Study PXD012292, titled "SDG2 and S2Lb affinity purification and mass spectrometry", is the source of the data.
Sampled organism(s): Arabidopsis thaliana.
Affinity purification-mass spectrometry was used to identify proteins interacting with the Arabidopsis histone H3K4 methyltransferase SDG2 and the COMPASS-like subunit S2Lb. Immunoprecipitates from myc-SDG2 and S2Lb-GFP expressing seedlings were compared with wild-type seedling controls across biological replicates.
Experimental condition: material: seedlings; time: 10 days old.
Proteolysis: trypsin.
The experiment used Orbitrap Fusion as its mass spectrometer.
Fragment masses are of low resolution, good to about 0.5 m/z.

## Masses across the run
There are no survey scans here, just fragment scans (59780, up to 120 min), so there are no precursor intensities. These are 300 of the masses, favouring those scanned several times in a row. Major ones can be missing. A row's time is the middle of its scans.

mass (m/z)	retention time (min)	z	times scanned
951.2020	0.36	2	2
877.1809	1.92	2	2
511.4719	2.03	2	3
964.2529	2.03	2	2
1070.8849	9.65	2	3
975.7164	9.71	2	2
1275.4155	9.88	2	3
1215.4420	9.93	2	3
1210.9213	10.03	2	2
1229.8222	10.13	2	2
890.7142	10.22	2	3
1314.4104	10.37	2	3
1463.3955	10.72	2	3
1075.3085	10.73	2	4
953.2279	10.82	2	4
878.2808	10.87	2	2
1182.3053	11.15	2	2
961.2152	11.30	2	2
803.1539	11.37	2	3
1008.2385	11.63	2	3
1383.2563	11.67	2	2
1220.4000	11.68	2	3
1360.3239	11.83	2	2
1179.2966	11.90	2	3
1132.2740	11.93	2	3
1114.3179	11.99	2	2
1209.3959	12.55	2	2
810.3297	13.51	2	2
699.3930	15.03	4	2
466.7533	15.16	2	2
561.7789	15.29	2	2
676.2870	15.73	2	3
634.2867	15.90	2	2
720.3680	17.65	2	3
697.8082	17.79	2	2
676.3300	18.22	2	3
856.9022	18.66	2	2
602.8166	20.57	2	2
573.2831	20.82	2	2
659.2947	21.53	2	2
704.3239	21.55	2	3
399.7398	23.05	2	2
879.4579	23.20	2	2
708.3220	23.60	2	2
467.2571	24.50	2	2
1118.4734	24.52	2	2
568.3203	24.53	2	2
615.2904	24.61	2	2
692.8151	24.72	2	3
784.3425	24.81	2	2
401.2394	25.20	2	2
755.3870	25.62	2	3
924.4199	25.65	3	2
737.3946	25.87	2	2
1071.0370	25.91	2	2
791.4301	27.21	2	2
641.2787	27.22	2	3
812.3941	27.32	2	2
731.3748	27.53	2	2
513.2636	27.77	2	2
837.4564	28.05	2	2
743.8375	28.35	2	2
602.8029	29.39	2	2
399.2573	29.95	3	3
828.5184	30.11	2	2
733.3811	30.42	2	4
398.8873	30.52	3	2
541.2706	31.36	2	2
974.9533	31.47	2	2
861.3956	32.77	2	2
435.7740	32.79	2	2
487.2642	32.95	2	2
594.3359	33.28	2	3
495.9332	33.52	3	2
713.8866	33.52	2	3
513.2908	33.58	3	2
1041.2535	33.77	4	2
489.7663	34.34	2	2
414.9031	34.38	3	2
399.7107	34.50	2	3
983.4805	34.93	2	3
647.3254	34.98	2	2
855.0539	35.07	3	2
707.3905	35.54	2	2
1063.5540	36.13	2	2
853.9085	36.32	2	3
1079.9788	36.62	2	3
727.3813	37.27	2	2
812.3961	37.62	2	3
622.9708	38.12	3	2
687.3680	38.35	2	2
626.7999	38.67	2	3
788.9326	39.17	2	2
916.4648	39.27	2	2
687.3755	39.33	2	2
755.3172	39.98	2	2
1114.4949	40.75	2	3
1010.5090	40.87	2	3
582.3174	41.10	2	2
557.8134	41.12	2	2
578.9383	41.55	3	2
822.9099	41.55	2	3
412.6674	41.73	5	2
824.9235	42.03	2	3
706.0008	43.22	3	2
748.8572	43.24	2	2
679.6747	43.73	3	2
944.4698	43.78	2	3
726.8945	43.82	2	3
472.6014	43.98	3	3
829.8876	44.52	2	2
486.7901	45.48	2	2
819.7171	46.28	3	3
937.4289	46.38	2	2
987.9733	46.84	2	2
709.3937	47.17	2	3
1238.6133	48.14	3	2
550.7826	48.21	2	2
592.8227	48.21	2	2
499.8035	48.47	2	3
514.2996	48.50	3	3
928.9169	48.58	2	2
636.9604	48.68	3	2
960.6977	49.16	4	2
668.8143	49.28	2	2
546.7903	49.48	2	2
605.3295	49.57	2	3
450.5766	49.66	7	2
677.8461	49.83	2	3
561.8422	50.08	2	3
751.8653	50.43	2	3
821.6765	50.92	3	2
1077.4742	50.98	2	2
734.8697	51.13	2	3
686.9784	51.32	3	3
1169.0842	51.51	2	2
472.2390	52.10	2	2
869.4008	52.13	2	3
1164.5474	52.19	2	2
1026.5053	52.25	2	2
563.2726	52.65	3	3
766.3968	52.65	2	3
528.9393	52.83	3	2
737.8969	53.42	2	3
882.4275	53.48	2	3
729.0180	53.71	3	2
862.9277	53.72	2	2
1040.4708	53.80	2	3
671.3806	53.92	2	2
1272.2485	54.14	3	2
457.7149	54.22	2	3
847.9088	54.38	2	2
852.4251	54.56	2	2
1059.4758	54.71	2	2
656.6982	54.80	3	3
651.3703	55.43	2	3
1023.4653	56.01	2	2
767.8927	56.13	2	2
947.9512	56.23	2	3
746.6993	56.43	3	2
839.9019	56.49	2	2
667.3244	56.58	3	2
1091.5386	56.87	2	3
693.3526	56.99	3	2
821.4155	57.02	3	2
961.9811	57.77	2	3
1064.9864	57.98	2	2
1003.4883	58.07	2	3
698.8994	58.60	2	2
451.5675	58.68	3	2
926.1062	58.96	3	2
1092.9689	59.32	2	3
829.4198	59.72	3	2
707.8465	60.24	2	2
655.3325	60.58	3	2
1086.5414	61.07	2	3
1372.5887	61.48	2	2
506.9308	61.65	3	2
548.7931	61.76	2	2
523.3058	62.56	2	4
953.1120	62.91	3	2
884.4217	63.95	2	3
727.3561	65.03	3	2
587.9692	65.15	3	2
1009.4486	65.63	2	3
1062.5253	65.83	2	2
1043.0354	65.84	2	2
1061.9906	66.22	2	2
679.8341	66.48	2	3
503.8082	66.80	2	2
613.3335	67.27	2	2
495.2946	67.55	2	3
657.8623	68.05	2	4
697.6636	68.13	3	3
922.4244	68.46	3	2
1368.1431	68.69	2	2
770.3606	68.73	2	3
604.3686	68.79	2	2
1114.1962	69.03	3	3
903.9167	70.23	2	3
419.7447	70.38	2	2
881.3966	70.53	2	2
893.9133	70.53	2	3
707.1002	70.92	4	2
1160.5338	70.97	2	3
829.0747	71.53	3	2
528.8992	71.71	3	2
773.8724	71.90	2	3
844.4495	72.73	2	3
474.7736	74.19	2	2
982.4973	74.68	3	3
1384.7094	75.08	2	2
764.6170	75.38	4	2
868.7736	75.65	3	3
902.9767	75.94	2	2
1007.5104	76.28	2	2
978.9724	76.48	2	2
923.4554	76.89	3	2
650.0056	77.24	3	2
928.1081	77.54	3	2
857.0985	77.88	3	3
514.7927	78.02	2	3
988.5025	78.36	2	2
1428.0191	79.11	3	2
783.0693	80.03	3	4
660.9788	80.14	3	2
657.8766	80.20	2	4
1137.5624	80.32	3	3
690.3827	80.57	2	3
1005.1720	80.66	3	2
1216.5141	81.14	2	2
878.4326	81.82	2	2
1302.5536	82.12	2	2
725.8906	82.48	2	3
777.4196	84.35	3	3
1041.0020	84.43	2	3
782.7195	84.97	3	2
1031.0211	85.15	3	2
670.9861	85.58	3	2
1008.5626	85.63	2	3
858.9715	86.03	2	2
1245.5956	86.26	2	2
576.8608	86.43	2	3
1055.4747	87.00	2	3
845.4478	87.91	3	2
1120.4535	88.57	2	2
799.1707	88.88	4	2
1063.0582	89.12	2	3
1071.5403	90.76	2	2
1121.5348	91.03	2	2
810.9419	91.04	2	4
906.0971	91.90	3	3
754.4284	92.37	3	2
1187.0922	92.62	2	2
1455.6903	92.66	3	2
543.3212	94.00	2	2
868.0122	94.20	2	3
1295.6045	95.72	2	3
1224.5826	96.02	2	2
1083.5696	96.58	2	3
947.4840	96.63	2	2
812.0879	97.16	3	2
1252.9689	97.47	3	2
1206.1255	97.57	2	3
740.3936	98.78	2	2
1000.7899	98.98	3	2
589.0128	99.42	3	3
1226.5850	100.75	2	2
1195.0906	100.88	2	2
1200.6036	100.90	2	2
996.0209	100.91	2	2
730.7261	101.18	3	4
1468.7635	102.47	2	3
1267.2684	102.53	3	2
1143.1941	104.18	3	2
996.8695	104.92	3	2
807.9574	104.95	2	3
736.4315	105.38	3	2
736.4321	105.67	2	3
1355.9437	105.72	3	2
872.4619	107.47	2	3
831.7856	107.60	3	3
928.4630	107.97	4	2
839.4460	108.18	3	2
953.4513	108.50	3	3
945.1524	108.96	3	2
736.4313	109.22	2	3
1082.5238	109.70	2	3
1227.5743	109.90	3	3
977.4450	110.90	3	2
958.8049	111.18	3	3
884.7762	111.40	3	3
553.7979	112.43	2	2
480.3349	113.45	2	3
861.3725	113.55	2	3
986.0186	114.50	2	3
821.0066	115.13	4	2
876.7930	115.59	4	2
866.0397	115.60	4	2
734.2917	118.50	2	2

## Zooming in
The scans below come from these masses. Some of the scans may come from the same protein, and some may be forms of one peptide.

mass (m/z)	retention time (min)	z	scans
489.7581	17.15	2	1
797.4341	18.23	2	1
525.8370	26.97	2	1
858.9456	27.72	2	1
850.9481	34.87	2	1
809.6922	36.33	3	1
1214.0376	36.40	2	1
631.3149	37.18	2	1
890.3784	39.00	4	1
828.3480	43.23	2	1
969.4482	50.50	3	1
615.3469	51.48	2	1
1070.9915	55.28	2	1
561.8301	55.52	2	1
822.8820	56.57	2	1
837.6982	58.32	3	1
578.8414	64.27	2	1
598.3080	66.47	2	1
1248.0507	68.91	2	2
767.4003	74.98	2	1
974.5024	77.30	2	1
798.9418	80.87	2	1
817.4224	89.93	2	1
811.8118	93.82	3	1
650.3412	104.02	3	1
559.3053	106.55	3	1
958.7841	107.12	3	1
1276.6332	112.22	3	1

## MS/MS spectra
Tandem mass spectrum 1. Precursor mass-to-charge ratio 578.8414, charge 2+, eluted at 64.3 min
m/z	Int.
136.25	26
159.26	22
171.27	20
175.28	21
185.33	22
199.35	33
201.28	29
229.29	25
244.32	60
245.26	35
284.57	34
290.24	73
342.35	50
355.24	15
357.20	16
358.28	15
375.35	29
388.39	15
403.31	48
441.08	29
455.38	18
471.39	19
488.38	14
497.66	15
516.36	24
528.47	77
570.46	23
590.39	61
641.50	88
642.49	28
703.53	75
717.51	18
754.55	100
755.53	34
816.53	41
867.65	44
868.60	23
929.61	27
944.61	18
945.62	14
Peptide: TGMIILGGGLPK (0.99)
Marked peaks:
b2: 159.26
y2: 244.32
b3: 290.24
y3: 357.20
a4: 375.35
b4: 403.31
y5: 471.39
a5: 488.38
b5: 516.36
y6: 528.47
y7: 641.50
y7 M+1: 642.49
y8: 754.55
y8 M+1: 755.53
y9: 867.65
y9 M+1: 868.60

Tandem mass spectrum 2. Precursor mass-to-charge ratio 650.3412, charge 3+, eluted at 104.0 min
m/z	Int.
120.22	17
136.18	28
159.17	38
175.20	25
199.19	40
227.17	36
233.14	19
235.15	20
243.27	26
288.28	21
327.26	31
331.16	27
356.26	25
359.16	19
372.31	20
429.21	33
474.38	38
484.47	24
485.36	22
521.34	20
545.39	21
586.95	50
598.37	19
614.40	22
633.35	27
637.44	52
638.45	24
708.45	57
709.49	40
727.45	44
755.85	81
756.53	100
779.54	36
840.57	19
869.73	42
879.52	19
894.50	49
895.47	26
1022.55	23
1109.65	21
Peptide: ILEIEEISQDAAYWIR (0.99)
Marked peaks:
imm Y: 136.18
imm W: 159.17
y1: 175.20
a2: 199.19
b2: 227.17
y2: 288.28
b3: 356.26
y3: 474.38
b5: 598.37
y4: 637.44
y4 M+1: 638.45
y5: 708.45
b6: 727.45
y6: 779.54
b7: 840.57
y7: 894.50
y7 M+1: 895.47
y8: 1022.55
y9: 1109.65

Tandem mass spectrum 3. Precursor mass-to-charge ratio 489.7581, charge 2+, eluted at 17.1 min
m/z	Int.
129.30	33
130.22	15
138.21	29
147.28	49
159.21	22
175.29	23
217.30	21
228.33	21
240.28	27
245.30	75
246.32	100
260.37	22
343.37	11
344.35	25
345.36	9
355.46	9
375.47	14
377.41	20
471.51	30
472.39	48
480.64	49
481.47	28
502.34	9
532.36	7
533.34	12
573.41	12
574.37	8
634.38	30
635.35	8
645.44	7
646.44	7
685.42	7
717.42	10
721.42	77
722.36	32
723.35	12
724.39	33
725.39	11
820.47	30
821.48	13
Peptide: GTVSTEGSIK (0.85); else ASSVSTAEVK (0.10)
The fragments do not clearly separate these candidates.
Marked peaks (first sequence):
y1-18: 129.30
y1: 147.28
b2: 159.21
b3-18: 240.28
y2: 260.37
parent-18^2: 480.64
y5: 533.34
y6: 634.38
y6 M+1: 635.35
y7: 721.42
y7 M+1: 722.36
y8: 820.47
y8 M+1: 821.48

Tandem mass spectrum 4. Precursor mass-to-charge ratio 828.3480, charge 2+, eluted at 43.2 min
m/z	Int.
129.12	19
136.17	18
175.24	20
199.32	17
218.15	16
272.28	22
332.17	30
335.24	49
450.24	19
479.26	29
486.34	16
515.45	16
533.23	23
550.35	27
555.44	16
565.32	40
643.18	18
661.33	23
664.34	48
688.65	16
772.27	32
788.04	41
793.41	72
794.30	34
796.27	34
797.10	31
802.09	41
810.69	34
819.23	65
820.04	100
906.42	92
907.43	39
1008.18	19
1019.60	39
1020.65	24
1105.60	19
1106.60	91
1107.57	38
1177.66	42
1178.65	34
Peptide: C[+57.0215]GNM[+15.9949]ASILEVDDC[+57.0215]R (0.99)
Marked peaks:
y1: 175.24
b2: 218.15
b3: 332.17
y2: 335.24
y3: 450.24
b4: 479.26
b5-17: 533.23
b5: 550.35
y4: 565.32
y5: 664.34
y6: 793.41
y6 M+1: 794.30
parent-18^2: 819.23
y7: 906.42
y7 M+1: 907.43
y8: 1019.60
y8 M+1: 1020.65
y9: 1106.60
y9 M+1: 1107.57
y10: 1177.66
y10 M+1: 1178.65

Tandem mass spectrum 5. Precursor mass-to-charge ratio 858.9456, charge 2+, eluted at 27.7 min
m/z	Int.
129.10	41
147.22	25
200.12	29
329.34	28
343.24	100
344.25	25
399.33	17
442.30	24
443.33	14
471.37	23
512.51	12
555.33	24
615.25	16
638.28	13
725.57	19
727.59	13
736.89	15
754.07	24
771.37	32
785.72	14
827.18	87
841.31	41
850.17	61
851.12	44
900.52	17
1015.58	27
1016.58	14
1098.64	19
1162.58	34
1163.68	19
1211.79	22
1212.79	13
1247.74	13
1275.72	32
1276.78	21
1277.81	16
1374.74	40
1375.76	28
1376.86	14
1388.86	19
Peptide: AKEILM[+15.9949]DESNVQPVK (0.99)
Marked peaks:
y1-18: 129.10
y1: 147.22
b2: 200.12
b3: 329.34
y3: 343.24
b4: 442.30
y4: 471.37
b5: 555.33
y11^2: 638.28
y7: 771.37
parent-18^2: 850.17
y8: 900.52
y9: 1015.58
y9 M+1: 1016.58
y10: 1162.58
y10 M+1: 1163.68
y11: 1275.72
y11 M+1: 1276.78
b12: 1374.74
b12 M+1: 1375.76
y12: 1388.86

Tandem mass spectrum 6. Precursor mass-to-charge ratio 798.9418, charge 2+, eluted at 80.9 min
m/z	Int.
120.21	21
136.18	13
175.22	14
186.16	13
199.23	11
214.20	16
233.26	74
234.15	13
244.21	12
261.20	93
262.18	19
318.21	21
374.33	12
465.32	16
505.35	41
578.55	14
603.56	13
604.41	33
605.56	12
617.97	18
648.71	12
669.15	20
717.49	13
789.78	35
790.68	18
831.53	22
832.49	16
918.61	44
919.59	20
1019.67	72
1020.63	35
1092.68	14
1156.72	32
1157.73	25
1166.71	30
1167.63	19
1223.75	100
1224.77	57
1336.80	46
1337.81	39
Peptide: IFLGFTSNLVSSGVR (0.99)
Marked peaks:
imm F: 120.21
y1: 175.22
a2: 233.26
b2-17: 244.21
b2: 261.20
b3: 374.33
y5: 505.35
b5: 578.55
y12-18^2: 603.56
y6: 604.41
y6 M+1: 605.56
y13^2: 669.15
y7: 717.49
parent-18^2: 789.78
y8: 831.53
y9: 918.61
y9 M+1: 919.59
y10: 1019.67
y10 M+1: 1020.63
b10: 1092.68
y11: 1166.71
y11 M+1: 1167.63
y12: 1223.75
y12 M+1: 1224.77
y13: 1336.80
y13 M+1: 1337.81

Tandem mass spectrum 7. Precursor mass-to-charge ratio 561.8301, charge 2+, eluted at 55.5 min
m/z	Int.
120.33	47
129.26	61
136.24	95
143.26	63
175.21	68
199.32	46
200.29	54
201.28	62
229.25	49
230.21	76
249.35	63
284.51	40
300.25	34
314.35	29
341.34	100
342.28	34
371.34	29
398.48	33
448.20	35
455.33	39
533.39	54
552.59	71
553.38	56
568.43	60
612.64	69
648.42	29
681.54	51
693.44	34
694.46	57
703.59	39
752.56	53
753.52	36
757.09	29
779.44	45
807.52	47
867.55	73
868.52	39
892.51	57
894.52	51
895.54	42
Peptide: AALDAIINPPK (0.99)
Marked peaks:
b2: 143.26
y3: 341.34
b4: 371.34
y4: 455.33
y5: 568.43
y6: 681.54
y7: 752.56
y8: 867.55
y8 M+1: 868.52

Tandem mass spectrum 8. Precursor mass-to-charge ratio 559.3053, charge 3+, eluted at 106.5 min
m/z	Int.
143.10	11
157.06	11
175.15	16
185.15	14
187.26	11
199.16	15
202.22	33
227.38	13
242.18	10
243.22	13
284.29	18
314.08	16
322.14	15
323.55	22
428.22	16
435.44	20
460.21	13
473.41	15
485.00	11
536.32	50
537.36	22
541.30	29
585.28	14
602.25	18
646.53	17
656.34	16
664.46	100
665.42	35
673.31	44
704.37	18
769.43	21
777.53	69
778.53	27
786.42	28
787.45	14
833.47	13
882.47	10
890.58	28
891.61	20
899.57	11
Peptide: SNEEAAAILIQTIFR (0.99)
Marked peaks:
y1: 175.15
b2: 202.22
b3-17: 314.08
y2: 322.14
y3: 435.44
b4: 460.21
y4: 536.32
y4 M+1: 537.36
b6-17: 585.28
b6: 602.25
y5: 664.46
y5 M+1: 665.42
b7: 673.31
y6: 777.53
y6 M+1: 778.53
b8: 786.42
b8 M+1: 787.45
b9-17: 882.47
y7: 890.58
y7 M+1: 891.61
b9: 899.57

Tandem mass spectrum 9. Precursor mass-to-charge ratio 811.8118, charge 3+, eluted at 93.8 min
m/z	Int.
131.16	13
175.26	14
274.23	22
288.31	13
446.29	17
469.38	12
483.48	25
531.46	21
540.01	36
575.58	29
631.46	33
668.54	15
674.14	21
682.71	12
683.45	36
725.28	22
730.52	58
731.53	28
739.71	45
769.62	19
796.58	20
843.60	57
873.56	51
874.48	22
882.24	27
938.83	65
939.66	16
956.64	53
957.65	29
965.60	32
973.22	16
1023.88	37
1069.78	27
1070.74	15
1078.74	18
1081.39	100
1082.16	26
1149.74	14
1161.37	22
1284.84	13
Peptide: RQLINSGPVIASQLLLVDEVIR (0.99)
Marked peaks:
y1: 175.26
y2: 288.31
b9^2 or a4: 483.48
b10^2: 540.01
b11^2: 575.58
y5: 631.46
b13-18^2: 674.14
y6: 730.52
y6 M+1: 731.53
b14^2: 739.71
b7: 769.62
y7: 843.60
y8: 956.64
y8 M+1: 957.65
b9: 965.60
b19^2: 1023.88
y9: 1069.78
y9 M+1: 1070.74
b10: 1078.74
b11: 1149.74
y11: 1284.84

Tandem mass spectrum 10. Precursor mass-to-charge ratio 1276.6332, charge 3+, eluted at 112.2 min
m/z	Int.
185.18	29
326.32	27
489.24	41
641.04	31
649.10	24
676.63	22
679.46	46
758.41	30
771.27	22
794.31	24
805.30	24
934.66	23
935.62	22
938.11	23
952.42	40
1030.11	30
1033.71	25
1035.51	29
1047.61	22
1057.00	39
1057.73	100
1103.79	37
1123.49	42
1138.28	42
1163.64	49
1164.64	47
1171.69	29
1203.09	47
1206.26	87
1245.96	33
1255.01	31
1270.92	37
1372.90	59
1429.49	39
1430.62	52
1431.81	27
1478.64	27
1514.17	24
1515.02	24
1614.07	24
Peptide: LVLAC[+57.0215]GGEAVNSVDDLTPESLGWAGLVYEHVLGEEK via the M+1 peak (0.90)
Marked peaks:
a2: 185.18
b3: 326.32
y19^2: 1057.00
y9: 1103.79
b12: 1171.69
y10: 1203.09
y12: 1372.90
y26^2: 1429.49
y28^2: 1514.17
b16: 1614.07

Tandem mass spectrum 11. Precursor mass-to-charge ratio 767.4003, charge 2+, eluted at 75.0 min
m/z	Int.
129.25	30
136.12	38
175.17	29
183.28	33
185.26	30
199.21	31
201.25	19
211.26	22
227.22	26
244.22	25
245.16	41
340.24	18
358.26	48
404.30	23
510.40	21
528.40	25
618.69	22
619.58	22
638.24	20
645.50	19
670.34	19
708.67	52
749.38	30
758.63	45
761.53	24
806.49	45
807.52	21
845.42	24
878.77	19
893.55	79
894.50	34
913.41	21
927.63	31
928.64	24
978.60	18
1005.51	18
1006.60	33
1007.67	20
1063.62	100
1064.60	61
Peptide: EDLIGLSGYSGLGPR (0.99)
Marked peaks:
imm Y: 136.12
y1: 175.17
b2-18: 227.22
b2: 245.16
b3-18: 340.24
b3: 358.26
b5-18: 510.40
b5: 528.40
y13^2: 645.50
y7: 749.38
parent-18^2: 758.63
y8: 806.49
y8 M+1: 807.52
y9: 893.55
y9 M+1: 894.50
y10: 1006.60
y10 M+1: 1007.67
y11: 1063.62
y11 M+1: 1064.60

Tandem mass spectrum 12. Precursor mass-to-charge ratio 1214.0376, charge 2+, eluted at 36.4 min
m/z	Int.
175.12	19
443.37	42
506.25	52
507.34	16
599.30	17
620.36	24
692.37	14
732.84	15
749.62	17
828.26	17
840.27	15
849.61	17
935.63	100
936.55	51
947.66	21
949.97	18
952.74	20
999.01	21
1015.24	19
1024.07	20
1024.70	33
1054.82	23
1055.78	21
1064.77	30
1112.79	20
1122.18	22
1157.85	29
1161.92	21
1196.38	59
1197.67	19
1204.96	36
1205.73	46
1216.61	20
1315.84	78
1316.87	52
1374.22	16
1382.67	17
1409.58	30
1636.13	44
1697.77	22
Peptide: LADETTVAEDC[+57.0215]SEEEKNPSFR (0.99)
Marked peaks:
y1: 175.12
y4: 506.25
y4 M+1: 507.34
y5: 620.36
y12^2: 749.62
y14^2: 849.61
y18^2: 1064.77
y19^2: 1122.18
y20^2: 1157.85
parent-18^2: 1204.96
y11: 1382.67
y14: 1697.77

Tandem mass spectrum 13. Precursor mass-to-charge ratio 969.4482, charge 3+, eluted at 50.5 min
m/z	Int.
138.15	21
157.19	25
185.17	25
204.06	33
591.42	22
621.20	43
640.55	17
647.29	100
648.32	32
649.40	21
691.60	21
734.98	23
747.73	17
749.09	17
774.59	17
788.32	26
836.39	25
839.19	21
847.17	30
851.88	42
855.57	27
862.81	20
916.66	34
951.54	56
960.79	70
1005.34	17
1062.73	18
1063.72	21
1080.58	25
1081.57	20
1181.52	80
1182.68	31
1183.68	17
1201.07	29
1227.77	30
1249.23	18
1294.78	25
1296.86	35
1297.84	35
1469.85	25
Peptide: AIEPIYGHQGGTNSSVITC[+57.0215]C[+57.0215]IPNC[+57.0215]EK via the M+1 peak (0.90)
Marked peaks:
a2: 157.19
b2: 185.17
y9^2: 591.42
y5: 647.29
y5 M+1: 648.32
b17^2: 862.81
y8: 1080.58
y9: 1181.52
y9 M+1: 1182.68
y10: 1294.78
y23^2: 1296.86

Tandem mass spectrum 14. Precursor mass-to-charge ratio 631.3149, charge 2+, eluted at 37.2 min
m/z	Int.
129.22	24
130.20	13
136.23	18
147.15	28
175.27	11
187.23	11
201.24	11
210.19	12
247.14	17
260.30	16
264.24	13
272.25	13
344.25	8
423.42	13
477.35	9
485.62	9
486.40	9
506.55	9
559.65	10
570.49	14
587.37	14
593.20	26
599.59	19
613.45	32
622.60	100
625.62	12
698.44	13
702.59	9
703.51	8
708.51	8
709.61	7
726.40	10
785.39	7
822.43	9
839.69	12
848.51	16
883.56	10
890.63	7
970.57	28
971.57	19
Peptide: QYSGQQFYLK (0.99)
Marked peaks:
y1-18: 129.22
imm Y: 136.23
y1: 147.15
y2: 260.30
a2: 264.24
y3: 423.42
y4: 570.49
parent-18^2: 622.60
y5: 698.44
b7-17: 822.43
y7: 883.56
y8: 970.57
y8 M+1: 971.57

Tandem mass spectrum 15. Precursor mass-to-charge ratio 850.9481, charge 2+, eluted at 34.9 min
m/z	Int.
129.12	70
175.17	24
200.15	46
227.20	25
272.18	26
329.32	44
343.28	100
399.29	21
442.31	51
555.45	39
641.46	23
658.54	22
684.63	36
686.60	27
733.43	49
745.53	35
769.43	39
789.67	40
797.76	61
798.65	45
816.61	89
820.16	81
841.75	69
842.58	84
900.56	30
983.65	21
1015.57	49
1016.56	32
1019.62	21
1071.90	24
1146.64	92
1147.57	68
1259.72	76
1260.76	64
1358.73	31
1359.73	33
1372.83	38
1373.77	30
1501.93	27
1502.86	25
Compared with scan 5, the neutral mass is about 16.00 Da lighter. Recurring here: scan 5's b2, b3, b4, b5, y3, y8 and y9. Shifted by that mass: scan 5's b12 to 1358.73, y10 to 1146.64, y11 to 1259.72, y12 to 1372.83.
Peptide: AKEILMDESNVQPVK (0.99)
Marked peaks:
y1-18: 129.12
b2: 200.15
b3: 329.32
y3: 343.28
b4: 442.31
b5: 555.45
a6: 658.54
y6: 684.63
b6: 686.60
parent-18^2: 841.75
y8: 900.56
y9: 1015.57
y9 M+1: 1016.56
y10: 1146.64
y10 M+1: 1147.57
y11: 1259.72
y11 M+1: 1260.76
b12: 1358.73
b12 M+1: 1359.73
y12: 1372.83
y12 M+1: 1373.77
y13: 1501.93
y13 M+1: 1502.86

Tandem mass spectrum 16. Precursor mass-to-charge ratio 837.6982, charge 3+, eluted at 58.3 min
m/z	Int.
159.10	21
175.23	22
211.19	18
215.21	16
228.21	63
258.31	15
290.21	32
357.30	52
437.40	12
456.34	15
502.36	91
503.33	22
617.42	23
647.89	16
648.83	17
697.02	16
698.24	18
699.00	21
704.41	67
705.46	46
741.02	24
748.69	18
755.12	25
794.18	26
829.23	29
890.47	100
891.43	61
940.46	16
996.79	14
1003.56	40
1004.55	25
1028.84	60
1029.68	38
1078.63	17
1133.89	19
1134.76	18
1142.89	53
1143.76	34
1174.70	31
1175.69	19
Peptide: VQEVPHEGPM[+15.9949]C[+57.0215]DLLWSDPDDR (0.90)
Marked peaks:
imm W: 159.10
y1: 175.23
b2-17: 211.19
b2: 228.21
y2: 290.21
b3: 357.30
b4: 456.34
y4: 502.36
y4 M+1: 503.33
y5: 617.42
b12^2: 698.24
y6: 704.41
b13^2: 755.12
y7: 890.47
y7 M+1: 891.43
y8: 1003.56
y8 M+1: 1004.55
y17^2: 1028.84
y19^2: 1142.89

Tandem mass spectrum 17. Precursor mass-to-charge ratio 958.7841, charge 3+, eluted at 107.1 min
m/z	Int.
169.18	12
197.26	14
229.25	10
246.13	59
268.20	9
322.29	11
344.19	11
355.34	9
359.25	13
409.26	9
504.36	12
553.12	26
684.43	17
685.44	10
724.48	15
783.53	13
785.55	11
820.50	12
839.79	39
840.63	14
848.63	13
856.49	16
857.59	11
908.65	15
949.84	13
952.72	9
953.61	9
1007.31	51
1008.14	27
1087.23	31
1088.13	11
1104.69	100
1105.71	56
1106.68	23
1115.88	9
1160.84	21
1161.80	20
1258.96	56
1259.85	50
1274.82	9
Peptide: MNIPVFC[+57.0215]PGLTDGSLGDMLYFHSFR (0.90)
Marked peaks:
b2: 246.13
y2: 322.29
b3: 359.25
y3: 409.26
b6-18: 684.43
y22^3: 839.79
y6: 856.49
y6 M+1: 857.59
y18^2: 1007.31
y19^2: 1087.23
y20^2: 1160.84
y22^2: 1258.96

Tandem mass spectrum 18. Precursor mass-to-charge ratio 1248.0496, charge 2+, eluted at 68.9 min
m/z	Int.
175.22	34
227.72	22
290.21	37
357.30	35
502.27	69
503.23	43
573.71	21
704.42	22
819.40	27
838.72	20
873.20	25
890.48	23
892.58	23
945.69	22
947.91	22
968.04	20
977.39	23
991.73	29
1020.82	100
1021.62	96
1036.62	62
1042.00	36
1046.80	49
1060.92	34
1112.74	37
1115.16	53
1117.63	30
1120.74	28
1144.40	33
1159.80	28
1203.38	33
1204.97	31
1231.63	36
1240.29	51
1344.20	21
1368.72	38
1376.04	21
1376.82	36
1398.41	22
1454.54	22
Compared with scan 16, the neutral mass is about 15.99 Da lighter. Shared peaks include scan 16's b3, y1, y2, y4, y6 and y7. Shifted by that mass, divided by the ion's charge: scan 16's y17^2 to 1020.82.
Peptide: VQEVPHEGPMC[+57.0215]DLLWSDPDDR (0.99)
Marked peaks:
y1: 175.22
y2: 290.21
b3: 357.30
y4: 502.27
y6: 704.42
b7: 819.40
y14^2: 838.72
y7: 890.48
a9: 945.69
y17^2: 1020.82
y10: 1231.63

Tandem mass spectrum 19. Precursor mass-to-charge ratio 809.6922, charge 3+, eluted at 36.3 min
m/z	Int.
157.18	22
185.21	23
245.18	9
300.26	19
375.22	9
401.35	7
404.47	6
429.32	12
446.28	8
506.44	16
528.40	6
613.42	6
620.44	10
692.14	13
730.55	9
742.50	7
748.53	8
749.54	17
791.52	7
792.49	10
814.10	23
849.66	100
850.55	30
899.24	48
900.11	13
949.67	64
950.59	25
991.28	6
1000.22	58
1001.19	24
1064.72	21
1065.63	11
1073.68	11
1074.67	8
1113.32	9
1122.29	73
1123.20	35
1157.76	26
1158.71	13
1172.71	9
Same neutral mass as scan 12, in a different charge state and at about the same time. Recurring here: that scan's y4, y5, y12^2, y14^2, y18^2, y19^2 and y20^2.
Peptide: LADETTVAEDC[+57.0215]SEEEKNPSFR (0.99)
Marked peaks:
y1-18 or a2: 157.18
b2: 185.21
b3: 300.26
b4: 429.32
y4: 506.44
b6-18: 613.42
y5: 620.44
y11^2: 692.14
b7: 730.55
y19-18^3: 742.50
y6: 748.53
y12^2: 749.54
y13^2: 814.10
y14^2: 849.66
y15^2: 899.24
y16^2: 949.67
y17^2: 1000.22
y18^2: 1064.72
y19^2: 1122.29
y20^2: 1157.76

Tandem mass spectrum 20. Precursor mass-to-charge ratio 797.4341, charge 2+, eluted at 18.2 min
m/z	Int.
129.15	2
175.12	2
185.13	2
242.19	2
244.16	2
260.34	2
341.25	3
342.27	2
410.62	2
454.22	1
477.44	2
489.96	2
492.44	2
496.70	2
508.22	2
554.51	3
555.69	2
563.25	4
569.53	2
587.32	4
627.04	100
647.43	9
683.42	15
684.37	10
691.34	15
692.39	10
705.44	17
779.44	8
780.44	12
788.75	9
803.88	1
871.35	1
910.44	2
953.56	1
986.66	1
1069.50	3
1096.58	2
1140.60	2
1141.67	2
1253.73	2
Peptide: IVQLTEEAHSNKPK (0.99)
Marked peaks:
y1-18: 129.15
y2: 244.16
b3: 341.25
y11^2: 627.04
b6: 684.37
y12^2: 691.34
parent-18^2: 788.75
y8: 910.44
y10: 1140.60
y11: 1253.73

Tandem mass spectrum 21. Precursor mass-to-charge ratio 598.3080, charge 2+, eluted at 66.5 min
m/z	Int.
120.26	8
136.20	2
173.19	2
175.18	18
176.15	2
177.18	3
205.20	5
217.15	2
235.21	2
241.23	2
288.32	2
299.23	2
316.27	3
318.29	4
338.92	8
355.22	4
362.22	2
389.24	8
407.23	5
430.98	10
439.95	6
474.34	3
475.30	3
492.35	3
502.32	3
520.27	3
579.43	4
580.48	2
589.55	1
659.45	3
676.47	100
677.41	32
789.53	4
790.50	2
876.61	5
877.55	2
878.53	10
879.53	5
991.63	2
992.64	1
Peptide: GDFSLPGAYLR (0.99)
Marked peaks:
imm F: 120.26
imm Y: 136.20
y1: 175.18
y2: 288.32
y6^2: 338.92
b4-18: 389.24
b4: 407.23
a5: 492.35
b5-18: 502.32
b5: 520.27
y5: 579.43
y5 M+1: 580.48
y6-17: 659.45
y6: 676.47
y6 M+1: 677.41
y7: 789.53
y7 M+1: 790.50
y8: 876.61
y8 M+1: 877.55

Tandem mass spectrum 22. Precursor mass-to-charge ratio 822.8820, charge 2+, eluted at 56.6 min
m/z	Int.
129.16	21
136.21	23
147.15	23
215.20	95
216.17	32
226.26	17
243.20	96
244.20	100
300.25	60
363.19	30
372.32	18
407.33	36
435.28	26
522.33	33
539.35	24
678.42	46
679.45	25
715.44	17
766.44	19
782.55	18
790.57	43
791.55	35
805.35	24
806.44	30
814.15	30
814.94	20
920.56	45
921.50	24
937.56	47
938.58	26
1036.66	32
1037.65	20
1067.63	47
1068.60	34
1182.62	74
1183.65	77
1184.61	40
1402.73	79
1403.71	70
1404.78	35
Peptide: IEGYDFNQGVDYPK (0.99)
Marked peaks:
y1-18: 129.16
imm Y: 136.21
y1: 147.15
a2: 215.20
y2-18: 226.26
b2: 243.20
y2: 244.20
b3: 300.25
y3: 407.33
a4: 435.28
y4: 522.33
y6: 678.42
y6 M+1: 679.45
y13^2: 766.44
y7: 806.44
parent-18^2: 814.15
y8: 920.56
y8 M+1: 921.50
y9: 1067.63
y9 M+1: 1068.60
y10: 1182.62
y12: 1402.73
y12 M+1: 1403.71

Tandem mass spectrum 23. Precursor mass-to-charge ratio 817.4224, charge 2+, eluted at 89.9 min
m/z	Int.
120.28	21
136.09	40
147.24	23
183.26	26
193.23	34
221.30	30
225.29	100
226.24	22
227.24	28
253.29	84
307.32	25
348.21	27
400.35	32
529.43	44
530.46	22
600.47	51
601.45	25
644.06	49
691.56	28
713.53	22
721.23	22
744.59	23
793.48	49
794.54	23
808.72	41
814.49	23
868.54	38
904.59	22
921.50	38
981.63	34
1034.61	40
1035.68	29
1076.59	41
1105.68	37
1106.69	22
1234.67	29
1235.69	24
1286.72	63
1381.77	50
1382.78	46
Peptide: [+26.0157]-LLFEALQYSHVC[+57.0215]K (0.85)
Marked peaks:
imm F: 120.28
imm Y: 136.09
y1: 147.24
a2: 225.29
b2: 253.29
y2: 307.32
b3: 400.35
b4: 529.43
b5: 600.47
b5 M+1: 601.45
y11^2: 691.56
b6: 713.53
b12^2: 744.59
y6: 793.48
y6 M+1: 794.54
parent-18^2: 808.72
y7-17: 904.59
y7: 921.50
y8: 1034.61
y8 M+1: 1035.68
y9: 1105.68
y9 M+1: 1106.69
y10: 1234.67
y10 M+1: 1235.69
y11: 1381.77
y11 M+1: 1382.78

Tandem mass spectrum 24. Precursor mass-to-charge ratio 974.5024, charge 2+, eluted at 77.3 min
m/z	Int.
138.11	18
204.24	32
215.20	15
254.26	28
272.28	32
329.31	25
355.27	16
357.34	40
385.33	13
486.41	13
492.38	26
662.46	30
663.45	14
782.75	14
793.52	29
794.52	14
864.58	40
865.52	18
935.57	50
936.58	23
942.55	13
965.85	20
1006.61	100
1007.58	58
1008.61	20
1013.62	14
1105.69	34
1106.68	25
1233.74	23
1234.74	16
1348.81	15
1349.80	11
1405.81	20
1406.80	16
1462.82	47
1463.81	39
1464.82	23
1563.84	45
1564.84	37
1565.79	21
Peptide: LTGITGGDQVAAAMGIYGPR (0.99)
Marked peaks:
b2: 215.20
b3-18 or y2-18: 254.26
y2 or b3: 272.28
y3: 329.31
a4: 357.34
b4: 385.33
b5: 486.41
y4: 492.38
y6: 662.46
y6 M+1: 663.45
y16^2: 782.75
y7: 793.52
y7 M+1: 794.52
y8: 864.58
y8 M+1: 865.52
y9: 935.57
y9 M+1: 936.58
b10: 942.55
parent-18^2: 965.85
y10: 1006.61
y10 M+1: 1007.58
b11: 1013.62
y11: 1105.69
y11 M+1: 1106.68
y12: 1233.74
y12 M+1: 1234.74
y13: 1348.81
y13 M+1: 1349.80
y14: 1405.81
y14 M+1: 1406.80
y15: 1462.82
y15 M+1: 1463.81
y16: 1563.84
y16 M+1: 1564.84

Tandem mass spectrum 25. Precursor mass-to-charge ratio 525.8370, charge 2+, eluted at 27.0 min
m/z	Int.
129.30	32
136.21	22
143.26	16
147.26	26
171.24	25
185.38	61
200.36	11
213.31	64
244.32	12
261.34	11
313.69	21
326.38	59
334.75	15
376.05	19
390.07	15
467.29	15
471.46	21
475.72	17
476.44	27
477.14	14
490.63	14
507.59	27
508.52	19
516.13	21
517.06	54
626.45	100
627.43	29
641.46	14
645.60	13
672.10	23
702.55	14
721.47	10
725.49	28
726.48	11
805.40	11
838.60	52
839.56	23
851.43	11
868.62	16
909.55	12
Peptide: VILVPERPK (0.99)
Marked peaks:
y1-18: 129.30
y1: 147.26
a2: 185.38
b2: 213.31
y2: 244.32
y5^2: 313.69
b3: 326.38
y8^2: 476.44
parent-18^2: 517.06
y5: 626.45
y5 M+1: 627.43
y6: 725.49
y6 M+1: 726.48
y7: 838.60
y7 M+1: 839.56

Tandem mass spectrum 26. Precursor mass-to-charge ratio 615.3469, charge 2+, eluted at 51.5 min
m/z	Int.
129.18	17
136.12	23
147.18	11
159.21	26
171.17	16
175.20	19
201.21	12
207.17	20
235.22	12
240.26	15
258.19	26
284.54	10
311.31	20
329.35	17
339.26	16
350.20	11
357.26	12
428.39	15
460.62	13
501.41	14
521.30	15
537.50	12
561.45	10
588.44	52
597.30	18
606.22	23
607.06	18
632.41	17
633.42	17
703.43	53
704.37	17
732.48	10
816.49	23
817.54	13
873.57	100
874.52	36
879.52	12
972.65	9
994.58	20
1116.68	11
Peptide: LGSVGLSDVNIR (0.99)
Marked peaks:
b2: 171.17
y1: 175.20
b3-18: 240.26
b3: 258.19
a4: 329.35
b4-18: 339.26
b4: 357.26
y8-18^2: 428.39
y4: 501.41
parent-18^2: 606.22
y6: 703.43
y6 M+1: 704.37
y7: 816.49
y7 M+1: 817.54
y8: 873.57
y8 M+1: 874.52
y9: 972.65
y11: 1116.68

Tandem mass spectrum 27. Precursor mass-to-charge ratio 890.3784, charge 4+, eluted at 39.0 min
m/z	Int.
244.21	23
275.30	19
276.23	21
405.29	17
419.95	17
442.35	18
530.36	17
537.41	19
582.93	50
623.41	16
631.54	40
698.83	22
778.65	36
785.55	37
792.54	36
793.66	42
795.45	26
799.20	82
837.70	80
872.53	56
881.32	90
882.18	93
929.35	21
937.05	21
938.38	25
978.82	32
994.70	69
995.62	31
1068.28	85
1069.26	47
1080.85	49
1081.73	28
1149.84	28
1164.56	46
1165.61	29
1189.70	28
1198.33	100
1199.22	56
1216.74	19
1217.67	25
Peptide: HHGVVTEEC[+57.0215]DPYFDNTGC[+57.0215]SHPGC[+57.0215]EPAYPTPK (0.90)
Marked peaks:
y2: 244.21
b2: 275.30
y4: 442.35
b5: 530.36
b10^2: 582.93
b11^2 or b6: 631.54
y21^3: 799.20
y22^3: 837.70
y17^2: 937.05
y18^2: 994.70
y19^2: 1068.28
y20^2: 1149.84
b10: 1164.56
b10 M+1: 1165.61
y21^2: 1198.33
y11: 1216.74

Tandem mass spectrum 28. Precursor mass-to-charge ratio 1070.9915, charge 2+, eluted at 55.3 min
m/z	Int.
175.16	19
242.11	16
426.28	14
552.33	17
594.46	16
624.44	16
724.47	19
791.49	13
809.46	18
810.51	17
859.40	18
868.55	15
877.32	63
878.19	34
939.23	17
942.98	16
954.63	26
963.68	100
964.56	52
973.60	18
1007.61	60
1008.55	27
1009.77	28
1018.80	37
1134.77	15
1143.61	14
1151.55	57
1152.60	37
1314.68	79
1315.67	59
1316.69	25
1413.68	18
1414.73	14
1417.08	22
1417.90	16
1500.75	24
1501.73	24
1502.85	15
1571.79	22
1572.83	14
Peptide: TNPGSIASVYGSPADNC[+57.0215]FQR (0.90)
Marked peaks:
y1: 175.16
b6-18: 552.33
b7-17: 624.44
y5: 724.47
b9-18: 809.46
y18-18^2: 954.63
y18^2: 963.68
b10-17: 973.60
y8: 1007.61
y8 M+1: 1008.55
b12: 1134.77
y10: 1151.55
y10 M+1: 1152.60
y11: 1314.68
y11 M+1: 1315.67
y12: 1413.68
y12 M+1: 1414.73
y13: 1500.75
y13 M+1: 1501.73
y14: 1571.79
y14 M+1: 1572.83

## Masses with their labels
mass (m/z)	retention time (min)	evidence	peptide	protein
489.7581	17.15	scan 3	GTVSTEGSIK	-
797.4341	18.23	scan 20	IVQLTEEAHSNKPK	HMA1
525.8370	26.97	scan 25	VILVPERPK	AGD3
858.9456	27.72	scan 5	AKEILM[+15.9949]DESNVQPVK	PP2A3 (or a close relative)
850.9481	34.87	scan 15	AKEILMDESNVQPVK	PP2A3 (or a close relative)
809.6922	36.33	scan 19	LADETTVAEDC[+57.0215]SEEEKNPSFR	DHS
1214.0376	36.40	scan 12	LADETTVAEDC[+57.0215]SEEEKNPSFR	DHS
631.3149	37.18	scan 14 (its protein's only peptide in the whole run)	QYSGQQFYLK	SKS17 (rests on one peptide)
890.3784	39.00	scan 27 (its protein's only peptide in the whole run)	HHGVVTEEC[+57.0215]DPYFDNTGC[+57.0215]SHPGC[+57.0215]EPAYPTPK	CATHB2 (rests on one peptide)
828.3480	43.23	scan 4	C[+57.0215]GNM[+15.9949]ASILEVDDC[+57.0215]R	PP2A3 (or a close relative)
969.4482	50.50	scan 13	AIEPIYGHQGGTNSSVITC[+57.0215]C[+57.0215]IPNC[+57.0215]EK via the M+1 peak	HMA1
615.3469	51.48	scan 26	LGSVGLSDVNIR	APUM4
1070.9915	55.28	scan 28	TNPGSIASVYGSPADNC[+57.0215]FQR	hypothetical protein (A0A178V8E6)
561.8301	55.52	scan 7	AALDAIINPPK	hypothetical protein (A0A178V8E6)
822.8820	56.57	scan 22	IEGYDFNQGVDYPK	DHS
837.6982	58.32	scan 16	VQEVPHEGPM[+15.9949]C[+57.0215]DLLWSDPDDR	PP2A3 (or a close relative)
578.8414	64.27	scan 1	TGMIILGGGLPK	DHS
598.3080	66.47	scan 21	GDFSLPGAYLR	DHS
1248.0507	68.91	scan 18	VQEVPHEGPMC[+57.0215]DLLWSDPDDR	PP2A3 (or a close relative)
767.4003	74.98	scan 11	EDLIGLSGYSGLGPR	APUM4
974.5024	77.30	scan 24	LTGITGGDQVAAAMGIYGPR	At3g55800
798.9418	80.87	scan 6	IFLGFTSNLVSSGVR	DHS
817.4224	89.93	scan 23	[+26.0157]-LLFEALQYSHVC[+57.0215]K	At3g55800
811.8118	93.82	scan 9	RQLINSGPVIASQLLLVDEVIR	CCT6B (or a close relative)
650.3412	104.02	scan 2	ILEIEEISQDAAYWIR	hypothetical protein (A0A178V8E6)
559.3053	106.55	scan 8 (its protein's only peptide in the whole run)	SNEEAAAILIQTIFR	IQD2 (rests on one peptide)
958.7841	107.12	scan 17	MNIPVFC[+57.0215]PGLTDGSLGDMLYFHSFR	DHS
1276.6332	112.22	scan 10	LVLAC[+57.0215]GGEAVNSVDDLTPESLGWAGLVYEHVLGEEK via the M+1 peak	CCT6B

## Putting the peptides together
- Scans 1, 6, 12, 17, 19, 21 and 22: 6 peptides of Deoxyhypusine synthase (DHS, Q9FI94). These scans cover residues 28-41, 71-91, 98-112, 148-158, 226-250 and 277-288 of its 368 residues.
- Scans 2, 7 and 28: 3 peptides of hypothetical protein (AXX17_At3g04040, A0A178V8E6). These scans cover residues 341-360, 507-522 and 706-716 of its 760 residues.
- Scans 4, 5, 15, 16 and 18: 3 peptides of Serine/threonine-protein phosphatase PP2A-3 catalytic subunit (PP2A3, Q07100). These scans cover residues 39-53, 190-210 and 273-286 of its 313 residues. Each could also come from a close relative.
- Scans 9 and 10: 2 peptides of T-complex protein 1 subunit zeta 2 (CCT6B, Q8L7N0). These scans cover residues 326-361 and 504-525 of its 535 residues. 1 of the peptides could also come from a close relative.
- Scans 11 and 26: 2 peptides of Pumilio homolog 4 (APUM4, Q9SS47). These scans cover residues 208-222 and 455-466 of its 1003 residues.
- Scans 13 and 20: 2 peptides of Probable cadmium/zinc-transporting ATPase HMA1, chloroplastic (HMA1, Q9M3H5). These scans cover residues 341-354 and 467-492 of its 819 residues.
- Scans 23 and 24: 2 peptides of Sedoheptulose-1,7-bisphosphatase, chloroplastic (At3g55800, P46283). These scans cover residues 139-151 and 203-222 of its 393 residues.